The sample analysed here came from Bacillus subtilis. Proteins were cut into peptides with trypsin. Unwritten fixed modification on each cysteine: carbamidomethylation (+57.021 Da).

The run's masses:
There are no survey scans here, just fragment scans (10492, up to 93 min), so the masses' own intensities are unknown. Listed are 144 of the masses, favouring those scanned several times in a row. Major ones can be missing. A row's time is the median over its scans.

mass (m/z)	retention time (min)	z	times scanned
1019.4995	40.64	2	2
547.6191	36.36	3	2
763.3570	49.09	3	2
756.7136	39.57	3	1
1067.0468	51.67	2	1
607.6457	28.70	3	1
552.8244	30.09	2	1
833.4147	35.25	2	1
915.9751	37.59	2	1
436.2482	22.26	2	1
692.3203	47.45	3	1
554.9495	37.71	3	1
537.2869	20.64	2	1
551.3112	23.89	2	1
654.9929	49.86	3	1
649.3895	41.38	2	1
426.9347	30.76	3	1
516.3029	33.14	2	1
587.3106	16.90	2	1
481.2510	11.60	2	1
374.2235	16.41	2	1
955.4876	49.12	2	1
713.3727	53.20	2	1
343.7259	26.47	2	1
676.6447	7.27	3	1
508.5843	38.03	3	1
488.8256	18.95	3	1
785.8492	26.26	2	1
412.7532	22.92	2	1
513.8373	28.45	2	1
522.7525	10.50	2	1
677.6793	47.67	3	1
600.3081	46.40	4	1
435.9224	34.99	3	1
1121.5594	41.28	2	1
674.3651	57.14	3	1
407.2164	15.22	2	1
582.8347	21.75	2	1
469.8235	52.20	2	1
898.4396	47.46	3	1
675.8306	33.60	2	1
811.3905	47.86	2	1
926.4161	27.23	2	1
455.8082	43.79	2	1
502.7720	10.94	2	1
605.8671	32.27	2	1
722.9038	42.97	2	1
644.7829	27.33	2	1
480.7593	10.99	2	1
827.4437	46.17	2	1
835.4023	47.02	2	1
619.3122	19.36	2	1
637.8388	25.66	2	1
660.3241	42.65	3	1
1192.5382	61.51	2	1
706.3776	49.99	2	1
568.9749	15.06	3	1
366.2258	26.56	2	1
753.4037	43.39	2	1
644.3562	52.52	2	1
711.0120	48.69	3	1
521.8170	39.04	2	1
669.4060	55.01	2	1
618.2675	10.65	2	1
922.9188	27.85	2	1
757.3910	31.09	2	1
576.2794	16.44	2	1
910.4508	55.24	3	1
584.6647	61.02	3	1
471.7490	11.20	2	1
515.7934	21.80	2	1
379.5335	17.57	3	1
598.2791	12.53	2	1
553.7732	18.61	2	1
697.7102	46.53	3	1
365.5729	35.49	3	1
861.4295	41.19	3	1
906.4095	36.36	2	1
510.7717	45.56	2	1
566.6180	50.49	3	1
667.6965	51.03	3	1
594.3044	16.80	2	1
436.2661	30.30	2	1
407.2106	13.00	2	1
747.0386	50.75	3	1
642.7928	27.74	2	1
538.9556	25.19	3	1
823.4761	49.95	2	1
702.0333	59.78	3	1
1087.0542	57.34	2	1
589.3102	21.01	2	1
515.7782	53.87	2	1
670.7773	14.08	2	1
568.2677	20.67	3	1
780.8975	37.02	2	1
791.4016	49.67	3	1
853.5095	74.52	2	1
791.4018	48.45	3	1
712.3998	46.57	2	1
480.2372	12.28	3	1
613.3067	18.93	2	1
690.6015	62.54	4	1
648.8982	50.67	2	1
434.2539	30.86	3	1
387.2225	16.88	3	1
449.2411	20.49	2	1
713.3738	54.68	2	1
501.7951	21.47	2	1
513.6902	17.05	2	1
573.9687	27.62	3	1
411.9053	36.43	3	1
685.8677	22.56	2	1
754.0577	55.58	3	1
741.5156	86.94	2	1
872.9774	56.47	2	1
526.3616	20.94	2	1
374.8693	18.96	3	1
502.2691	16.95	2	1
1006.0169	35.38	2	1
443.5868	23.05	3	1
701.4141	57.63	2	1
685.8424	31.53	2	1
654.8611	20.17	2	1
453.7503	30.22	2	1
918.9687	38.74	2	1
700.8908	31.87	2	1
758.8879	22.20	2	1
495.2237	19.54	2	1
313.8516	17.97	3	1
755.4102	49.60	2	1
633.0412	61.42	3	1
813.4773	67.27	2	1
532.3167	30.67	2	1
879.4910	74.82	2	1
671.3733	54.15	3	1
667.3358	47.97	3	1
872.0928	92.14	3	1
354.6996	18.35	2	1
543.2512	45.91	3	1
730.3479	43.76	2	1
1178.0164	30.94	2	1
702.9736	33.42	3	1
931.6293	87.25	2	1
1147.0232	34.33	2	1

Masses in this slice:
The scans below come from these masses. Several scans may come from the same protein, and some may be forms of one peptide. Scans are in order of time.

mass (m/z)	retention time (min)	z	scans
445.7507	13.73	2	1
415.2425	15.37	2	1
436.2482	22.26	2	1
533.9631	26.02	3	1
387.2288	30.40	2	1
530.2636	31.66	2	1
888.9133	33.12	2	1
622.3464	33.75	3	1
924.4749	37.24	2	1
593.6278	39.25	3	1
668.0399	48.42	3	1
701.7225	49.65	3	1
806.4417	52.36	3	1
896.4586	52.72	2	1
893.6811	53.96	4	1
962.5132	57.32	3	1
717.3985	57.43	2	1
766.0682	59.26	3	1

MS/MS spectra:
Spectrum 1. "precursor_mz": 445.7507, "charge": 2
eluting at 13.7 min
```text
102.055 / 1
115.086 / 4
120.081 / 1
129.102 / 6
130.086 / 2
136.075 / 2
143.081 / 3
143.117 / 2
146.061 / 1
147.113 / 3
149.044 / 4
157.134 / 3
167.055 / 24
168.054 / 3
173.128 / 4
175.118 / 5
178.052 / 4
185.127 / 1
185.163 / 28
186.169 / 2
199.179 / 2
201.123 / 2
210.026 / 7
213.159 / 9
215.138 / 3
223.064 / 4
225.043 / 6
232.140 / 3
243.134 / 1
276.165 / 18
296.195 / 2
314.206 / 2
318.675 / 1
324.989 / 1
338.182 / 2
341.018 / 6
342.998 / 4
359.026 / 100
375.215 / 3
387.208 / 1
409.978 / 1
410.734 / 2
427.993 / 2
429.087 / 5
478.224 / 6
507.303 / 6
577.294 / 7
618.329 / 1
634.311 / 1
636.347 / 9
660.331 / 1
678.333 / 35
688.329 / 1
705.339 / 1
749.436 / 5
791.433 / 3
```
Peak identities: {"y1": 175.118, "a2": 185.163, "b2": 213.159, "y2": 276.165, "b3-H2O": 296.195, "b3": 314.206, "y7-H2O(2+)": 387.208, "y4": 478.224, "y5": 577.294, "y6-H2O": 660.331, "y6": 678.333}
Peptide: VITVSDTR (confidence 99%)

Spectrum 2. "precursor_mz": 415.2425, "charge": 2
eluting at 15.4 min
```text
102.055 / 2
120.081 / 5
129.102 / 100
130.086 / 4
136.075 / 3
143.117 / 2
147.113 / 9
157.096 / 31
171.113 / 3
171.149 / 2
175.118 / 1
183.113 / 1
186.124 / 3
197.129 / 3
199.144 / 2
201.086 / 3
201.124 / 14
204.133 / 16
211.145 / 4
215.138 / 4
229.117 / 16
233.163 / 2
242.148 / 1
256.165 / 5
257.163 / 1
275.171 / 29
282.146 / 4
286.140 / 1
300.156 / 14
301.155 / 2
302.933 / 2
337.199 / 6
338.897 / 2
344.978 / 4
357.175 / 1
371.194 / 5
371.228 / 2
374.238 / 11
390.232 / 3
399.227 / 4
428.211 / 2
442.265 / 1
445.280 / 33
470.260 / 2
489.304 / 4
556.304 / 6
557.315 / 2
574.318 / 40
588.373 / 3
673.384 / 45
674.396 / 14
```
Peak identities: {"E immonium": 102.055, "a2": 129.102, "y1-NH3": 130.086, "internal AV-CO": 143.117, "y1": 147.113, "b2": 157.096, "internal AV": 171.113, "internal VV-CO": 171.149, "y2-H2O": 186.124, "internal VV": 199.144, "internal EA": 201.086, "internal VE-CO": 201.124, "y2": 204.133, "internal VE": 229.117, "internal AVA": 242.148, "b3": 256.165, "y3": 275.171, "internal VEA-H2O": 282.146, "internal VEA": 300.156, "y7(2+)": 337.199, "internal EAVA": 371.194, "y4": 374.238, "y5": 445.280, "y6-H2O": 556.304, "y6": 574.318, "y7": 673.384}
Peptide: GVVEAVAGK (confidence 98%)

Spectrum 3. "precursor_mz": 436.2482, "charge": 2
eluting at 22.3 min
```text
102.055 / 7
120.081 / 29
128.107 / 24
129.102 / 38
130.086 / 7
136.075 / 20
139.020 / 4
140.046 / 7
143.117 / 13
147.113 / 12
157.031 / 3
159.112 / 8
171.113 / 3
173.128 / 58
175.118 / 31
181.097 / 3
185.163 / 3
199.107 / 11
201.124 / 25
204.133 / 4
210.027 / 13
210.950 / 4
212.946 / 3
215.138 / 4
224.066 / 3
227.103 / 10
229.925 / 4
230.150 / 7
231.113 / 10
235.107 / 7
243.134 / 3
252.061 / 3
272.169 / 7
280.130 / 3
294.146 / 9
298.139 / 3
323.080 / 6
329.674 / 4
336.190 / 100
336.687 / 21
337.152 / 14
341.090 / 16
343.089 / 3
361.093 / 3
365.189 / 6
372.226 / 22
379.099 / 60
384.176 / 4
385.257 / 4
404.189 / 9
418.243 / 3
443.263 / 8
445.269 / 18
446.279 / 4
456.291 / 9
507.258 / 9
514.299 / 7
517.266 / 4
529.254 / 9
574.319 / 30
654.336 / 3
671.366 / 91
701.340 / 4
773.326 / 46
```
Peak identities: {"y1-H2O": 129.102, "y1-NH3": 130.086, "y1": 147.113, "a2": 173.128, "b2": 201.124, "y2": 204.133, "y7(2+)": 336.190, "y6": 574.319, "y7": 671.366}
Peptide: TVPAPTTGK (confidence 90%)

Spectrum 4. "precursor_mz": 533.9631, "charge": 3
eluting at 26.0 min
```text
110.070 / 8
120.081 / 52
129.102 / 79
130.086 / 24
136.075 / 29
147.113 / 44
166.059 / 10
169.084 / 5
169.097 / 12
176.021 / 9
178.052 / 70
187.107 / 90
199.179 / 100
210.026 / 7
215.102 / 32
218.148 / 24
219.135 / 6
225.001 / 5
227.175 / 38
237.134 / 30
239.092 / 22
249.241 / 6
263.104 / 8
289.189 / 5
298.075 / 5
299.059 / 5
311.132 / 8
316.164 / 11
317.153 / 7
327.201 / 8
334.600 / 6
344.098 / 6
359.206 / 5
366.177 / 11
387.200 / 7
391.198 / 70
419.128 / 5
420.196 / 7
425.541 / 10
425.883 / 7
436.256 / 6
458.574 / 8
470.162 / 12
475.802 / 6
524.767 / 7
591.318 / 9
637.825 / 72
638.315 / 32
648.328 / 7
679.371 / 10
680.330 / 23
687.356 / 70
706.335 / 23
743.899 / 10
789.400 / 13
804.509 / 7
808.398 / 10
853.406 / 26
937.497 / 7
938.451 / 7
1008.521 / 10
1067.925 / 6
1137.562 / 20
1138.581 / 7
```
Peak identities: {"H immonium": 110.070, "F immonium": 120.081, "y1-H2O": 129.102, "y1-NH3": 130.086, "y1": 147.113, "a2": 199.179, "y2": 218.148, "b2": 227.175, "y3": 289.189, "internal VHE": 366.177, "y4": 436.256, "y12(3+)": 458.574, "y11(2+)": 637.825, "b6": 679.371, "y6": 680.330, "y12(2+)": 687.356, "y13(2+)": 743.899, "y9": 1008.521, "y10": 1137.562}
Peptide: LIVHESIKDEFAAK (confidence 99%)

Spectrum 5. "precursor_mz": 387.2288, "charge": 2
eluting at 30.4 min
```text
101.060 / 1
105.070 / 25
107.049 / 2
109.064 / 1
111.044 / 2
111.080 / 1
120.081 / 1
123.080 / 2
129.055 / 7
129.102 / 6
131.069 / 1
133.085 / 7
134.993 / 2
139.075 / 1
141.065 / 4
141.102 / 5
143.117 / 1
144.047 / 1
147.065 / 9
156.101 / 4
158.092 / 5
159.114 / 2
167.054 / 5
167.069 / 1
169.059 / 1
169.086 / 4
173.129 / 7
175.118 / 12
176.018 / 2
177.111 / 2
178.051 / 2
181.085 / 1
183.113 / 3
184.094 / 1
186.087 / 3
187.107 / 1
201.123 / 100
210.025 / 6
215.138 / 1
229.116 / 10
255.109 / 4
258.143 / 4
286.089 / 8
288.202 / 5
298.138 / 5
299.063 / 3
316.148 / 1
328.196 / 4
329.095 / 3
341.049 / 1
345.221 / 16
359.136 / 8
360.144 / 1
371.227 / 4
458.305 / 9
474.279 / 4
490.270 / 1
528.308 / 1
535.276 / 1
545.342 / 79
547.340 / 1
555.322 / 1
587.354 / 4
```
Peak identities: {"y1-NH3": 158.092, "y1": 175.118, "a2": 201.123, "b2": 229.116, "internal SIG": 258.143, "y2": 288.202, "b3-H2O": 298.138, "b3": 316.148, "y3-NH3": 328.196, "y3": 345.221, "internal ISIG": 371.227, "y4": 458.305, "y5-NH3": 528.308, "y5": 545.342}
Peptide: DISIGLR (confidence 95%)

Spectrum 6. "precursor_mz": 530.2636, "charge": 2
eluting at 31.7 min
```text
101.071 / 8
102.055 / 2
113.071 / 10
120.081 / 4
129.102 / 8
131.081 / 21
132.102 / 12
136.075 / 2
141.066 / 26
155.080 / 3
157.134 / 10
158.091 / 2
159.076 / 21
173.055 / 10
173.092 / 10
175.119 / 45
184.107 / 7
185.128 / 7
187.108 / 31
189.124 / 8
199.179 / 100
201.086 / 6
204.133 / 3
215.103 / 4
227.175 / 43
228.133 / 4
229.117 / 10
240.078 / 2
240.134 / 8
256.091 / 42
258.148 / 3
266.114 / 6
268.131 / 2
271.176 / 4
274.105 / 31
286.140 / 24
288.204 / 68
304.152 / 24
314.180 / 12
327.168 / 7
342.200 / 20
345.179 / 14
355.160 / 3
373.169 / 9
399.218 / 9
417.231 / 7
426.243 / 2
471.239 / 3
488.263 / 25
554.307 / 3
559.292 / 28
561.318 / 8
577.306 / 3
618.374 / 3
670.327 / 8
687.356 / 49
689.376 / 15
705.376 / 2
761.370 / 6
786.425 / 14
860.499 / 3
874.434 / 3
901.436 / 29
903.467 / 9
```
Peak identities: -
Peptide: no confident match

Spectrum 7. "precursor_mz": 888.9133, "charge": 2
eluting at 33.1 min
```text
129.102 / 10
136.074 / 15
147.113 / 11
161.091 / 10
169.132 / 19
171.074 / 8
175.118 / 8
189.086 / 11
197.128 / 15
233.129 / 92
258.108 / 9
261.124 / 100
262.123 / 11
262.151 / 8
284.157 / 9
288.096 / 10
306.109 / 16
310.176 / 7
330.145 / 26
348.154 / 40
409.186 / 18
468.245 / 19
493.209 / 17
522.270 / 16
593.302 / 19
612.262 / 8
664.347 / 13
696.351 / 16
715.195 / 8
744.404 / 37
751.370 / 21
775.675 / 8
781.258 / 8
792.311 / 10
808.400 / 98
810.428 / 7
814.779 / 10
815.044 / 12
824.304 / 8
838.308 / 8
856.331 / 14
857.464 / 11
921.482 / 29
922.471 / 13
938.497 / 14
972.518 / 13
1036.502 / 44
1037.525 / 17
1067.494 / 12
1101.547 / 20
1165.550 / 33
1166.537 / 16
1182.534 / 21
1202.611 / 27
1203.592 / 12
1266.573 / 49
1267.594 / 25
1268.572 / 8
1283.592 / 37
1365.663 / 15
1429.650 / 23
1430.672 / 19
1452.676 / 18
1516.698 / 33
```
Peak identities: {"Y immonium": 136.074, "y1": 175.118, "b2-CH4SO": 197.128, "a2": 233.129, "b2": 261.124, "y2": 262.151, "b3-CH4SO": 284.157, "b3-H2O": 330.145, "b3": 348.154, "y3": 409.186, "b4-H2O": 493.209, "y4": 522.270, "y5": 593.302, "b5": 612.262, "y6": 664.347, "y7": 751.370, "y8": 808.400, "b7-H2O": 838.308, "b7": 856.331, "y9": 921.482, "y10": 1036.502, "y11-CH4SO": 1101.547, "y11": 1165.550, "y12": 1266.573, "y13-CH4SO": 1365.663, "y13": 1429.650, "y14": 1516.698}
Peptide: M[Oxidation]LSYTEDIGSAAIM[Oxidation]SR (confidence 99%)

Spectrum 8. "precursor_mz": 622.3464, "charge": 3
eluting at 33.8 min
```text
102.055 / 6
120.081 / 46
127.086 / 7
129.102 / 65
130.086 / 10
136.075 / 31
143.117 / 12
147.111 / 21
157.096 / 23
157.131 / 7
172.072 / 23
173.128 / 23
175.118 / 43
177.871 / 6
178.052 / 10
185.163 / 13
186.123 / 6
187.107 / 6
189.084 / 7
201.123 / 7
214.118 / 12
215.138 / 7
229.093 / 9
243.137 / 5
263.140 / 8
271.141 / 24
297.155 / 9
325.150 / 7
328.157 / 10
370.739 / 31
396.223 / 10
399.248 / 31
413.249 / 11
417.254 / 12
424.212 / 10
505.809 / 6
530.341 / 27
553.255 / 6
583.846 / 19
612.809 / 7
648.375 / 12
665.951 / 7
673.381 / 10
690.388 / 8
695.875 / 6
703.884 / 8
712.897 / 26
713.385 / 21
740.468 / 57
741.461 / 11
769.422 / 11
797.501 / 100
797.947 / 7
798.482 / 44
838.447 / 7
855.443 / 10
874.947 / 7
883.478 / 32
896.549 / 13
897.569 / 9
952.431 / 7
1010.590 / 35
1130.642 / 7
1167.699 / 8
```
Peak identities: {"E immonium": 102.055, "a2": 129.102, "b2": 157.096, "internal GN": 172.072, "y1": 175.118, "internal VN-CO": 186.123, "internal VN": 214.118, "internal GNG": 229.093, "b3": 271.141, "b4": 328.157, "y6(2+)": 370.739, "y7(2+)": 399.248, "y3": 417.254, "b5-NH3": 424.212, "y9(2+)": 505.809, "y4": 530.341, "b6-NH3": 553.255, "y11(2+)": 583.846, "y12(2+)": 648.375, "y13-H2O(2+)": 703.884, "y13(2+)": 712.897, "y6": 740.468, "y7": 797.501, "y15(2+)": 797.947, "y17(2+)": 883.478, "b10-NH3": 952.431}
Peptide: VGNGLEEGVNVGPIINKR (confidence 99%)

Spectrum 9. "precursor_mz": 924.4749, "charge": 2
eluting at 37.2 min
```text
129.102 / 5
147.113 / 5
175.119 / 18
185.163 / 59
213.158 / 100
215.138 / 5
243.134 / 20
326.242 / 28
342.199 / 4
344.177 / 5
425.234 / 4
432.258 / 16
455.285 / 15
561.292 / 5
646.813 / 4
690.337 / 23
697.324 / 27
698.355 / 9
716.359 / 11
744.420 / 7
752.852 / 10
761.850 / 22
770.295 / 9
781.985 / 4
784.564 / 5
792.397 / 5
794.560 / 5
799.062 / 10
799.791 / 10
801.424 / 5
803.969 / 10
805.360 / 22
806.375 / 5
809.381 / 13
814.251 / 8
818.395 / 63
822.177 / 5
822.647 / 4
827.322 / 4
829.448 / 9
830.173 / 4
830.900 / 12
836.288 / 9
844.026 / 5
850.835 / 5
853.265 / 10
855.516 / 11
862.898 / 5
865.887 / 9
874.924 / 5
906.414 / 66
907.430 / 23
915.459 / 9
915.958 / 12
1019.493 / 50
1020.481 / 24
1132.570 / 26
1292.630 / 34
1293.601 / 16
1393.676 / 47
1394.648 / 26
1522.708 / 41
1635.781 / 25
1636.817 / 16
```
Peak identities: {"y1": 175.119, "a2": 185.163, "b2": 213.158, "internal LT": 215.138, "internal IE": 243.134, "b3": 326.242, "internal IET": 344.177, "y3": 432.258, "b4": 455.285, "y4": 561.292, "y10(2+)": 646.813, "y5": 690.337, "y11(2+)": 697.324, "b6-H2O": 698.355, "b6": 716.359, "y12-H2O(2+)": 752.852, "y12(2+)": 761.850, "y6": 805.360, "y13-H2O(2+)": 809.381, "y13(2+)": 818.395, "b7": 829.448, "y14(2+)": 874.924, "y7": 906.414, "parent-H2O(2+)": 915.459, "parent-NH3(2+)": 915.958, "y8": 1019.493, "y9": 1132.570, "y10": 1292.630, "y11": 1393.676, "y12": 1522.708, "y13": 1635.781}
Peptide: VIIETCLLTDEEKER (confidence 99%)

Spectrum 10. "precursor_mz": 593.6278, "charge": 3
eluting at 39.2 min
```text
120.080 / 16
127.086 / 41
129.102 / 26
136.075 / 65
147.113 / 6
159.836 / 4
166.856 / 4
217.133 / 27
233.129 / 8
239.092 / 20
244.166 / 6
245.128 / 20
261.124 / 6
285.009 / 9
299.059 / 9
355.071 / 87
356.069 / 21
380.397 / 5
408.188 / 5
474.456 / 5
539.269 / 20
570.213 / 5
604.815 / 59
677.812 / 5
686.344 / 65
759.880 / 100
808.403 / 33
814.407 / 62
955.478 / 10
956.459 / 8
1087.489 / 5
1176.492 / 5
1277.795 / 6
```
Peak identities: -
Peptide: no peptide assigned

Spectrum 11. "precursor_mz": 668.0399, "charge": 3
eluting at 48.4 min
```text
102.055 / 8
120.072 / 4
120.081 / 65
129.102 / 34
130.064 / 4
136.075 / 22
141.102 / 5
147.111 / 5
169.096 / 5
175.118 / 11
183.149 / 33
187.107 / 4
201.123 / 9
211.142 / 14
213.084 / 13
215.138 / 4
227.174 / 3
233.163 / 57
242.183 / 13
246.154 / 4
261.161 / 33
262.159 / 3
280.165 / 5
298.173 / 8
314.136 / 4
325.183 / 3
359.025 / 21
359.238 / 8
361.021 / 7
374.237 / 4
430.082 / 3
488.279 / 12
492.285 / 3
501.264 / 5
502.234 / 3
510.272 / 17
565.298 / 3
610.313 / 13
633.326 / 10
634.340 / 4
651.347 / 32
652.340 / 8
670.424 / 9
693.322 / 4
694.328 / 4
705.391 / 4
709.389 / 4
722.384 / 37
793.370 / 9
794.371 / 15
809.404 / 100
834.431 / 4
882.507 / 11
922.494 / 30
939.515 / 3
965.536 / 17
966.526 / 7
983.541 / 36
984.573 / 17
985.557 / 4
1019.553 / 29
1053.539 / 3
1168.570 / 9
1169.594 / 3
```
Peak identities: {"E immonium": 102.055, "F immonium": 120.081, "Y immonium": 136.075, "internal PA-CO": 141.102, "internal PA": 169.096, "y1": 175.118, "internal PL-CO": 183.149, "internal LS": 201.123, "internal PL": 211.142, "internal PD": 213.084, "internal II": 227.174, "a2": 233.163, "internal IK": 242.183, "y2": 246.154, "b2": 261.161, "internal PLS-H2O": 280.165, "internal PLS": 298.173, "y3": 359.238, "b3": 374.237, "y4": 488.279, "b9(2+)": 492.285, "y9-H2O(2+)": 501.264, "y9(2+)": 510.272, "y5-H2O": 633.326, "y5": 651.347, "b6": 670.424, "y6": 722.384, "y7": 809.404, "b8": 882.507, "y8": 922.494, "b9-H2O": 965.536, "b9-NH3": 966.526, "b9": 983.541, "y9": 1019.553}
Peptide: FIIKPAPDTPLSAYELAR (confidence 99%)

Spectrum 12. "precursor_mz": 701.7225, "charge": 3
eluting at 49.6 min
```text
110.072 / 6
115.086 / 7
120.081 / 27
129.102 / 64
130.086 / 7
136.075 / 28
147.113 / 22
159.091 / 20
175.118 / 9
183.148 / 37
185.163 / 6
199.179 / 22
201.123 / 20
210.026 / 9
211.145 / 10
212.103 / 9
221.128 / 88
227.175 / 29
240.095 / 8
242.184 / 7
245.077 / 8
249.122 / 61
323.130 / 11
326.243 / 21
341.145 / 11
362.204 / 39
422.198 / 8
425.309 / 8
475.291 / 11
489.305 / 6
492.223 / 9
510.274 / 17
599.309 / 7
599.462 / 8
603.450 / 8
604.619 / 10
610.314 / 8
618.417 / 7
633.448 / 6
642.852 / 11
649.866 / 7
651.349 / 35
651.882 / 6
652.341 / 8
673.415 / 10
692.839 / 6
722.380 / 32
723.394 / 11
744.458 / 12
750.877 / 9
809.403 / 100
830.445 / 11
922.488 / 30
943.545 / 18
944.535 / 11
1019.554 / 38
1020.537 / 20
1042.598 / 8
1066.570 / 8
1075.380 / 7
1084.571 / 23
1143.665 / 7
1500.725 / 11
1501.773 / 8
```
Relative to scan 11, this peptide measures about 101.05 Da heavier. Shared peaks include that scan's y1, y5, y6, y7, y8, y9 and y9(2+). Shifted by that mass: scan 11's b2 to 362.204 (b3 here), b3 to 475.291 (b4 here).
Peak identities: {"F immonium": 120.081, "Y immonium": 136.075, "y1": 175.118, "internal PL-CO": 183.148, "internal II-CO": 199.179, "internal LS": 201.123, "internal PL": 211.145, "a2": 221.128, "internal II": 227.175, "internal IK": 242.184, "b2": 249.122, "b3": 362.204, "b4": 475.291, "y9(2+)": 510.274, "y5": 651.349, "y6": 722.380, "y14(2+)": 750.877, "y7": 809.403, "y8": 922.488, "y9": 1019.554}
Peptide: TFIIKPAPDTPLSAYELAR (confidence 99%)

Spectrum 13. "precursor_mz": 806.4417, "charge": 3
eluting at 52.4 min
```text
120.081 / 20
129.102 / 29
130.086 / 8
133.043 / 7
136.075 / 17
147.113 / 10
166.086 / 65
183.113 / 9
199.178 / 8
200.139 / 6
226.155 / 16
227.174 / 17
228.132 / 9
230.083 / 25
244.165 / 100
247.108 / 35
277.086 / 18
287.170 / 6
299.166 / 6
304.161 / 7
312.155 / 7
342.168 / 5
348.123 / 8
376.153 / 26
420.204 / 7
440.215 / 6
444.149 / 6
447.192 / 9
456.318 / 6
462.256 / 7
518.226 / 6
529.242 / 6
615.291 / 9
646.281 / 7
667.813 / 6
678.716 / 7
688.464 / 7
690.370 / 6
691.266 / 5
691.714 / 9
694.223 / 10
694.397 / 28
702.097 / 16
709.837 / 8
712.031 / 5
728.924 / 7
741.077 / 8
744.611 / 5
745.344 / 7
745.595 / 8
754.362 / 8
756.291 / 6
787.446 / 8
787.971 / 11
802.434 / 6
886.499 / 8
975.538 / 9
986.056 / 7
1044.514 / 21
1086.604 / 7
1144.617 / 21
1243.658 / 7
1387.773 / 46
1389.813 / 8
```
Peak identities: {"y1-H2O": 129.102, "y1-NH3": 130.086, "y1": 147.113, "b2-CH4SO": 183.113, "y2-H2O": 226.155, "y2": 244.165, "b2": 247.108, "b3-CH4SO": 312.155, "internal M[Oxidation]EA": 348.123, "b3": 376.153, "b4": 447.192, "y4": 456.318, "b5": 518.226, "b6": 646.281, "y12(2+)": 694.397, "b7": 745.344, "y14(2+)": 787.446, "y16(2+)": 886.499, "y18(2+)": 986.056, "y12": 1387.773}
Peptide: VM[Oxidation]EAAQVVSVPHEQLIVDVIPK (confidence 99%)

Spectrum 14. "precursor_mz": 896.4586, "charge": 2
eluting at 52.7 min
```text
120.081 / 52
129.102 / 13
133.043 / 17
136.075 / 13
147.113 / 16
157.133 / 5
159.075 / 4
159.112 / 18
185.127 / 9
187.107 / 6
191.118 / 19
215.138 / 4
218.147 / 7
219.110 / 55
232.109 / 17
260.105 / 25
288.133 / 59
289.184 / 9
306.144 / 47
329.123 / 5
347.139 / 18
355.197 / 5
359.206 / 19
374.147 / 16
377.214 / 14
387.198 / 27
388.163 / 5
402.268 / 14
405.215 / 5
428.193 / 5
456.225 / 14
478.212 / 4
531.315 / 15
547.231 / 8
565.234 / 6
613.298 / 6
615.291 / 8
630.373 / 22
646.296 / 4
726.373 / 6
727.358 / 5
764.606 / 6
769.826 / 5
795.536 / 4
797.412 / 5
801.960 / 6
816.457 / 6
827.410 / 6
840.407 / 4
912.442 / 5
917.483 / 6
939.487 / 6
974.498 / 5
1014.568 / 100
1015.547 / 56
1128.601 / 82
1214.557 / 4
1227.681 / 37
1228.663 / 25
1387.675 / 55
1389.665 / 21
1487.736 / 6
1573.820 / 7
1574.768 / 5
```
Peak identities: {"F immonium": 120.081, "y1-H2O": 129.102, "C(cam) immonium": 133.043, "y1": 147.113, "internal LA-CO": 157.133, "internal AS": 159.075, "internal SV-CO": 159.112, "internal LA": 185.127, "internal SV": 187.107, "a2": 191.118, "y2": 218.147, "b2": 219.110, "internal VC-CO": 232.109, "internal VC": 260.105, "b3-H2O": 288.133, "y3": 289.184, "b3": 306.144, "internal SVC": 347.139, "internal CVN": 374.147, "a4": 377.214, "b4-H2O": 387.198, "y4": 402.268, "b4": 405.215, "y5": 531.315, "b5-H2O": 547.231, "b5": 565.234, "internal PTWVE": 613.298, "y6": 630.373, "b6-H2O": 646.296, "y7": 816.457, "y9": 1014.568, "y10": 1128.601, "y11": 1227.681, "y14": 1573.820, "b14": 1574.768}
Peptide: FASVCVNPTWVELAAK (confidence 99%)

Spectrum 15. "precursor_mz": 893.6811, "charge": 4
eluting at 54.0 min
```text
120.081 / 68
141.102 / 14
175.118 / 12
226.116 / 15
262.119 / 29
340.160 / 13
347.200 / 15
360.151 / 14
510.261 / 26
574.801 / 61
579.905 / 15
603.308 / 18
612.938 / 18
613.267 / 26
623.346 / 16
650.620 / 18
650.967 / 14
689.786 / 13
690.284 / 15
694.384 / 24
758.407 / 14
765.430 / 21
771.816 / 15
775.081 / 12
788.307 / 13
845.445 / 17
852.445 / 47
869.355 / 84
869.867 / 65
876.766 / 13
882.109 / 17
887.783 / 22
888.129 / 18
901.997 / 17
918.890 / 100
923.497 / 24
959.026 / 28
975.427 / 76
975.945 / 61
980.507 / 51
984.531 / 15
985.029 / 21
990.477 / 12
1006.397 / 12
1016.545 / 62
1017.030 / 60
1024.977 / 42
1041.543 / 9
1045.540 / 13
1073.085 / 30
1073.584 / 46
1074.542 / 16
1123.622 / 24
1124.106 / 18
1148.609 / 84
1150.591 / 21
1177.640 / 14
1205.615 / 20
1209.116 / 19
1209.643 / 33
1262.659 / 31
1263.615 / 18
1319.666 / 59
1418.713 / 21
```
Peak identities: -
Peptide: no reliable match

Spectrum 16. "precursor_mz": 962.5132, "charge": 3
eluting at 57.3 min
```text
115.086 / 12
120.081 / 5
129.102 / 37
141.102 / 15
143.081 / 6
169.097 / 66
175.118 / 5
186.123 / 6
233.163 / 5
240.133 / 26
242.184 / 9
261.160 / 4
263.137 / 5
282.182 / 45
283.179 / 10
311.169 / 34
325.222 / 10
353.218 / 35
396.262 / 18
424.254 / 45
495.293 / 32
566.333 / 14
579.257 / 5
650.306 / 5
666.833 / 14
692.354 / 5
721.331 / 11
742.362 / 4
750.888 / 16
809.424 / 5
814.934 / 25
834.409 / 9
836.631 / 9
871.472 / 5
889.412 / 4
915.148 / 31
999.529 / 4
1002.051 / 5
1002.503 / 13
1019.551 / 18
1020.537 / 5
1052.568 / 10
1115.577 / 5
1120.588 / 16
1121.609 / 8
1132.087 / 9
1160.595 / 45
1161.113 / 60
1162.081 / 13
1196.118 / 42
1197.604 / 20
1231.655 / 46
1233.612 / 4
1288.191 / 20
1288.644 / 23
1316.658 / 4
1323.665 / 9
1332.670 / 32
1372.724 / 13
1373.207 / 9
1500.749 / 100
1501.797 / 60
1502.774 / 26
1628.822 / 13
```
Compared with scan 12, this peptide measures about 782.37 Da heavier. Shared peaks include that scan's y1, y9 and y14(2+).
Peak identities: {"a2": 115.086, "F immonium": 120.081, "internal AP-CO": 141.102, "b2": 143.081, "internal AP": 169.097, "y1": 175.118, "internal FI-CO": 233.163, "b3": 240.133, "internal IK": 242.184, "internal FI": 261.160, "internal PAL": 282.182, "b4": 311.169, "internal APAL": 353.218, "a5": 396.262, "b5": 424.254, "b6": 495.293, "b7": 566.333, "y12(2+)": 666.833, "y14-NH3(2+)": 742.362, "y14(2+)": 750.888, "y7": 809.424, "y15(2+)": 814.934, "y16(2+)": 871.472, "y26(3+)": 915.148, "y9": 1019.551, "y10": 1120.588, "y20(2+)": 1132.087, "y21(2+)": 1160.595, "y22(2+)": 1196.118, "y23(2+)": 1231.655, "y24(2+)": 1288.191, "y12": 1332.670, "y14": 1500.749}
Peptide: AAPALAAGCTFIIKPAPDTPLSAYELAR (confidence 99%)

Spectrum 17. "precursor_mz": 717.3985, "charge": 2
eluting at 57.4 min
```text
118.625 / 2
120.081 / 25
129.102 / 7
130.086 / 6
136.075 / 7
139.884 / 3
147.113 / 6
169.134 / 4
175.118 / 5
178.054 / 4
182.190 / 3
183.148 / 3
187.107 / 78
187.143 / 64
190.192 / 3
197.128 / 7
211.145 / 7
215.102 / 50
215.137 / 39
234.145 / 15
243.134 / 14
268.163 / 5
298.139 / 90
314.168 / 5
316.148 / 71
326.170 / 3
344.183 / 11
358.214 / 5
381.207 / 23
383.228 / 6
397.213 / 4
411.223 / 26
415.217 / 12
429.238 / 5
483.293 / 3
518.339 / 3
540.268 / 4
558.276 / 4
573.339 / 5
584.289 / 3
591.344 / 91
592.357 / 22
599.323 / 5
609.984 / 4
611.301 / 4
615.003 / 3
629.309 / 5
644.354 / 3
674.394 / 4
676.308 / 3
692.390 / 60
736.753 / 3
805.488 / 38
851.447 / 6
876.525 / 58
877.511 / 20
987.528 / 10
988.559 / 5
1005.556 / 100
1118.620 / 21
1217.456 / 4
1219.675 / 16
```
Peak identities: {"F immonium": 120.081, "y1-H2O": 129.102, "y1-NH3": 130.086, "y1": 147.113, "internal PL-CO": 183.148, "a2": 187.107, "internal TI-CO": 187.143, "internal TI-H2O": 197.128, "internal PL": 211.145, "b2": 215.102, "internal TI": 215.137, "y2": 234.145, "internal IE": 243.134, "b3-H2O": 298.139, "internal IEA": 314.168, "b3": 316.148, "internal TIE-H2O": 326.170, "internal TIE": 344.183, "internal PLF": 358.214, "y3": 381.207, "internal AITP": 383.228, "b4-H2O": 411.223, "internal TIEA": 415.217, "b4": 429.238, "b5-H2O": 540.268, "b5": 558.276, "y5-H2O": 573.339, "y5": 591.344, "b6-H2O": 611.301, "b6": 629.309, "y6-H2O": 674.394, "y6": 692.390, "y7": 805.488, "y8": 876.525, "y9": 1005.556, "y11": 1219.675}
Peptide: DVTIEAITPLFSK (confidence 99%)

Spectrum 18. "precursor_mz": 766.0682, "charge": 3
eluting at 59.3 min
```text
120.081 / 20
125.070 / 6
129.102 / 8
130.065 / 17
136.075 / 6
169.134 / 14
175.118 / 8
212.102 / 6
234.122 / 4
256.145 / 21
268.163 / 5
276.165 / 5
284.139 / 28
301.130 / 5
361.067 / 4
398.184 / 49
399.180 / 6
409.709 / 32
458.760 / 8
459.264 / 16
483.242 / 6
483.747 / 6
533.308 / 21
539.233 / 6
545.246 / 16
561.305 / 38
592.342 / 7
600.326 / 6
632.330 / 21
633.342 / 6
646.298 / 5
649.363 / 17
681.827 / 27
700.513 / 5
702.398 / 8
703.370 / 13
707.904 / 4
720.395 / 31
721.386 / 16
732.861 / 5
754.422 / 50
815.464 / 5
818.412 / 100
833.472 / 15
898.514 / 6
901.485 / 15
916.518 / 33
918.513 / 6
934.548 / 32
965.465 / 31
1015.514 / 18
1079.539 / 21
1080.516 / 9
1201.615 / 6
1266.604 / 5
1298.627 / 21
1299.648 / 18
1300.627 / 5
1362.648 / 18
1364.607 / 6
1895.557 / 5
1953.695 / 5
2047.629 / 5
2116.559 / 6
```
Peak identities: {"F immonium": 120.081, "y1": 175.118, "internal PN": 212.102, "internal PVA": 268.163, "y2": 276.165, "internal PW": 284.139, "y7(2+)": 409.709, "y8(2+)": 483.242, "y8(2+)+i": 483.747, "internal PWNF": 545.246, "b6-NH3": 561.305, "b7-NH3": 632.330, "b7": 649.363, "y11(2+)": 681.827, "b8-H2O": 702.398, "b8-NH3": 703.370, "b8": 720.395, "b9-H2O": 815.464, "y7": 818.412, "b9": 833.472, "y8-CH4SO": 901.485, "b10-H2O": 916.518, "y8": 965.465, "y9": 1079.539, "y11": 1362.648}
Peptide: QPVGPVAAITPWNFPNAM[Oxidation]ITR (confidence 90%)

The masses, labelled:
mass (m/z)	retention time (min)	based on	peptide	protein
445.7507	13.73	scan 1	VITVSDTR	moaB
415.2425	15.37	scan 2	GVVEAVAGK	deoC
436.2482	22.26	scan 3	TVPAPTTGK	gabD
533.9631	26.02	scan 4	LIVHESIKDEFAAK	gabD
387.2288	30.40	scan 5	DISIGLR	ftsA
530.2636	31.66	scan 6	unassigned	-
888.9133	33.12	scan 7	M[Oxidation]LSYTEDIGSAAIM[Oxidation]SR	moaB
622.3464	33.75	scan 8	VGNGLEEGVNVGPIINKR	gabD
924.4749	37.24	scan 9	VIIETCLLTDEEKER	deoC
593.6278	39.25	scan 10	unassigned	-
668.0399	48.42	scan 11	FIIKPAPDTPLSAYELAR	gabD
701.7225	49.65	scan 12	TFIIKPAPDTPLSAYELAR	gabD
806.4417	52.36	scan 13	VM[Oxidation]EAAQVVSVPHEQLIVDVIPK	ftsA
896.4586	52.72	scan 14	FASVCVNPTWVELAAK	deoC
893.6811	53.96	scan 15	unassigned	-
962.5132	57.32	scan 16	AAPALAAGCTFIIKPAPDTPLSAYELAR	gabD
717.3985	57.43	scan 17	DVTIEAITPLFSK	moaB
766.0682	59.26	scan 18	QPVGPVAAITPWNFPNAM[Oxidation]ITR	gabD

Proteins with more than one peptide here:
- Scans 1, 7 and 17: 3 peptides of Molybdenum cofactor biosynthesis protein B (moaB, O34457). These scans cover residues 18-25, 88-100 and 111-126 of its 170 residues.
- Scans 2, 9 and 14: 3 peptides of Deoxyribose-phosphate aldolase (deoC, P39121). These scans cover residues 33-48, 111-119 and 124-138 of its 223 residues.
- Scans 3, 4, 8, 11, 12, 16 and 18: 7 peptides of Succinate-semialdehyde dehydrogenase [NADP(+)] (gabD, P94428). These scans cover residues 107-115, 122-142, 144-171, 272-285 and 295-312 of its 462 residues.
- Scans 5 and 13: 2 peptides of Cell division protein FtsA (ftsA, P28264). These scans cover residues 110-131 and 240-246 of its 440 residues.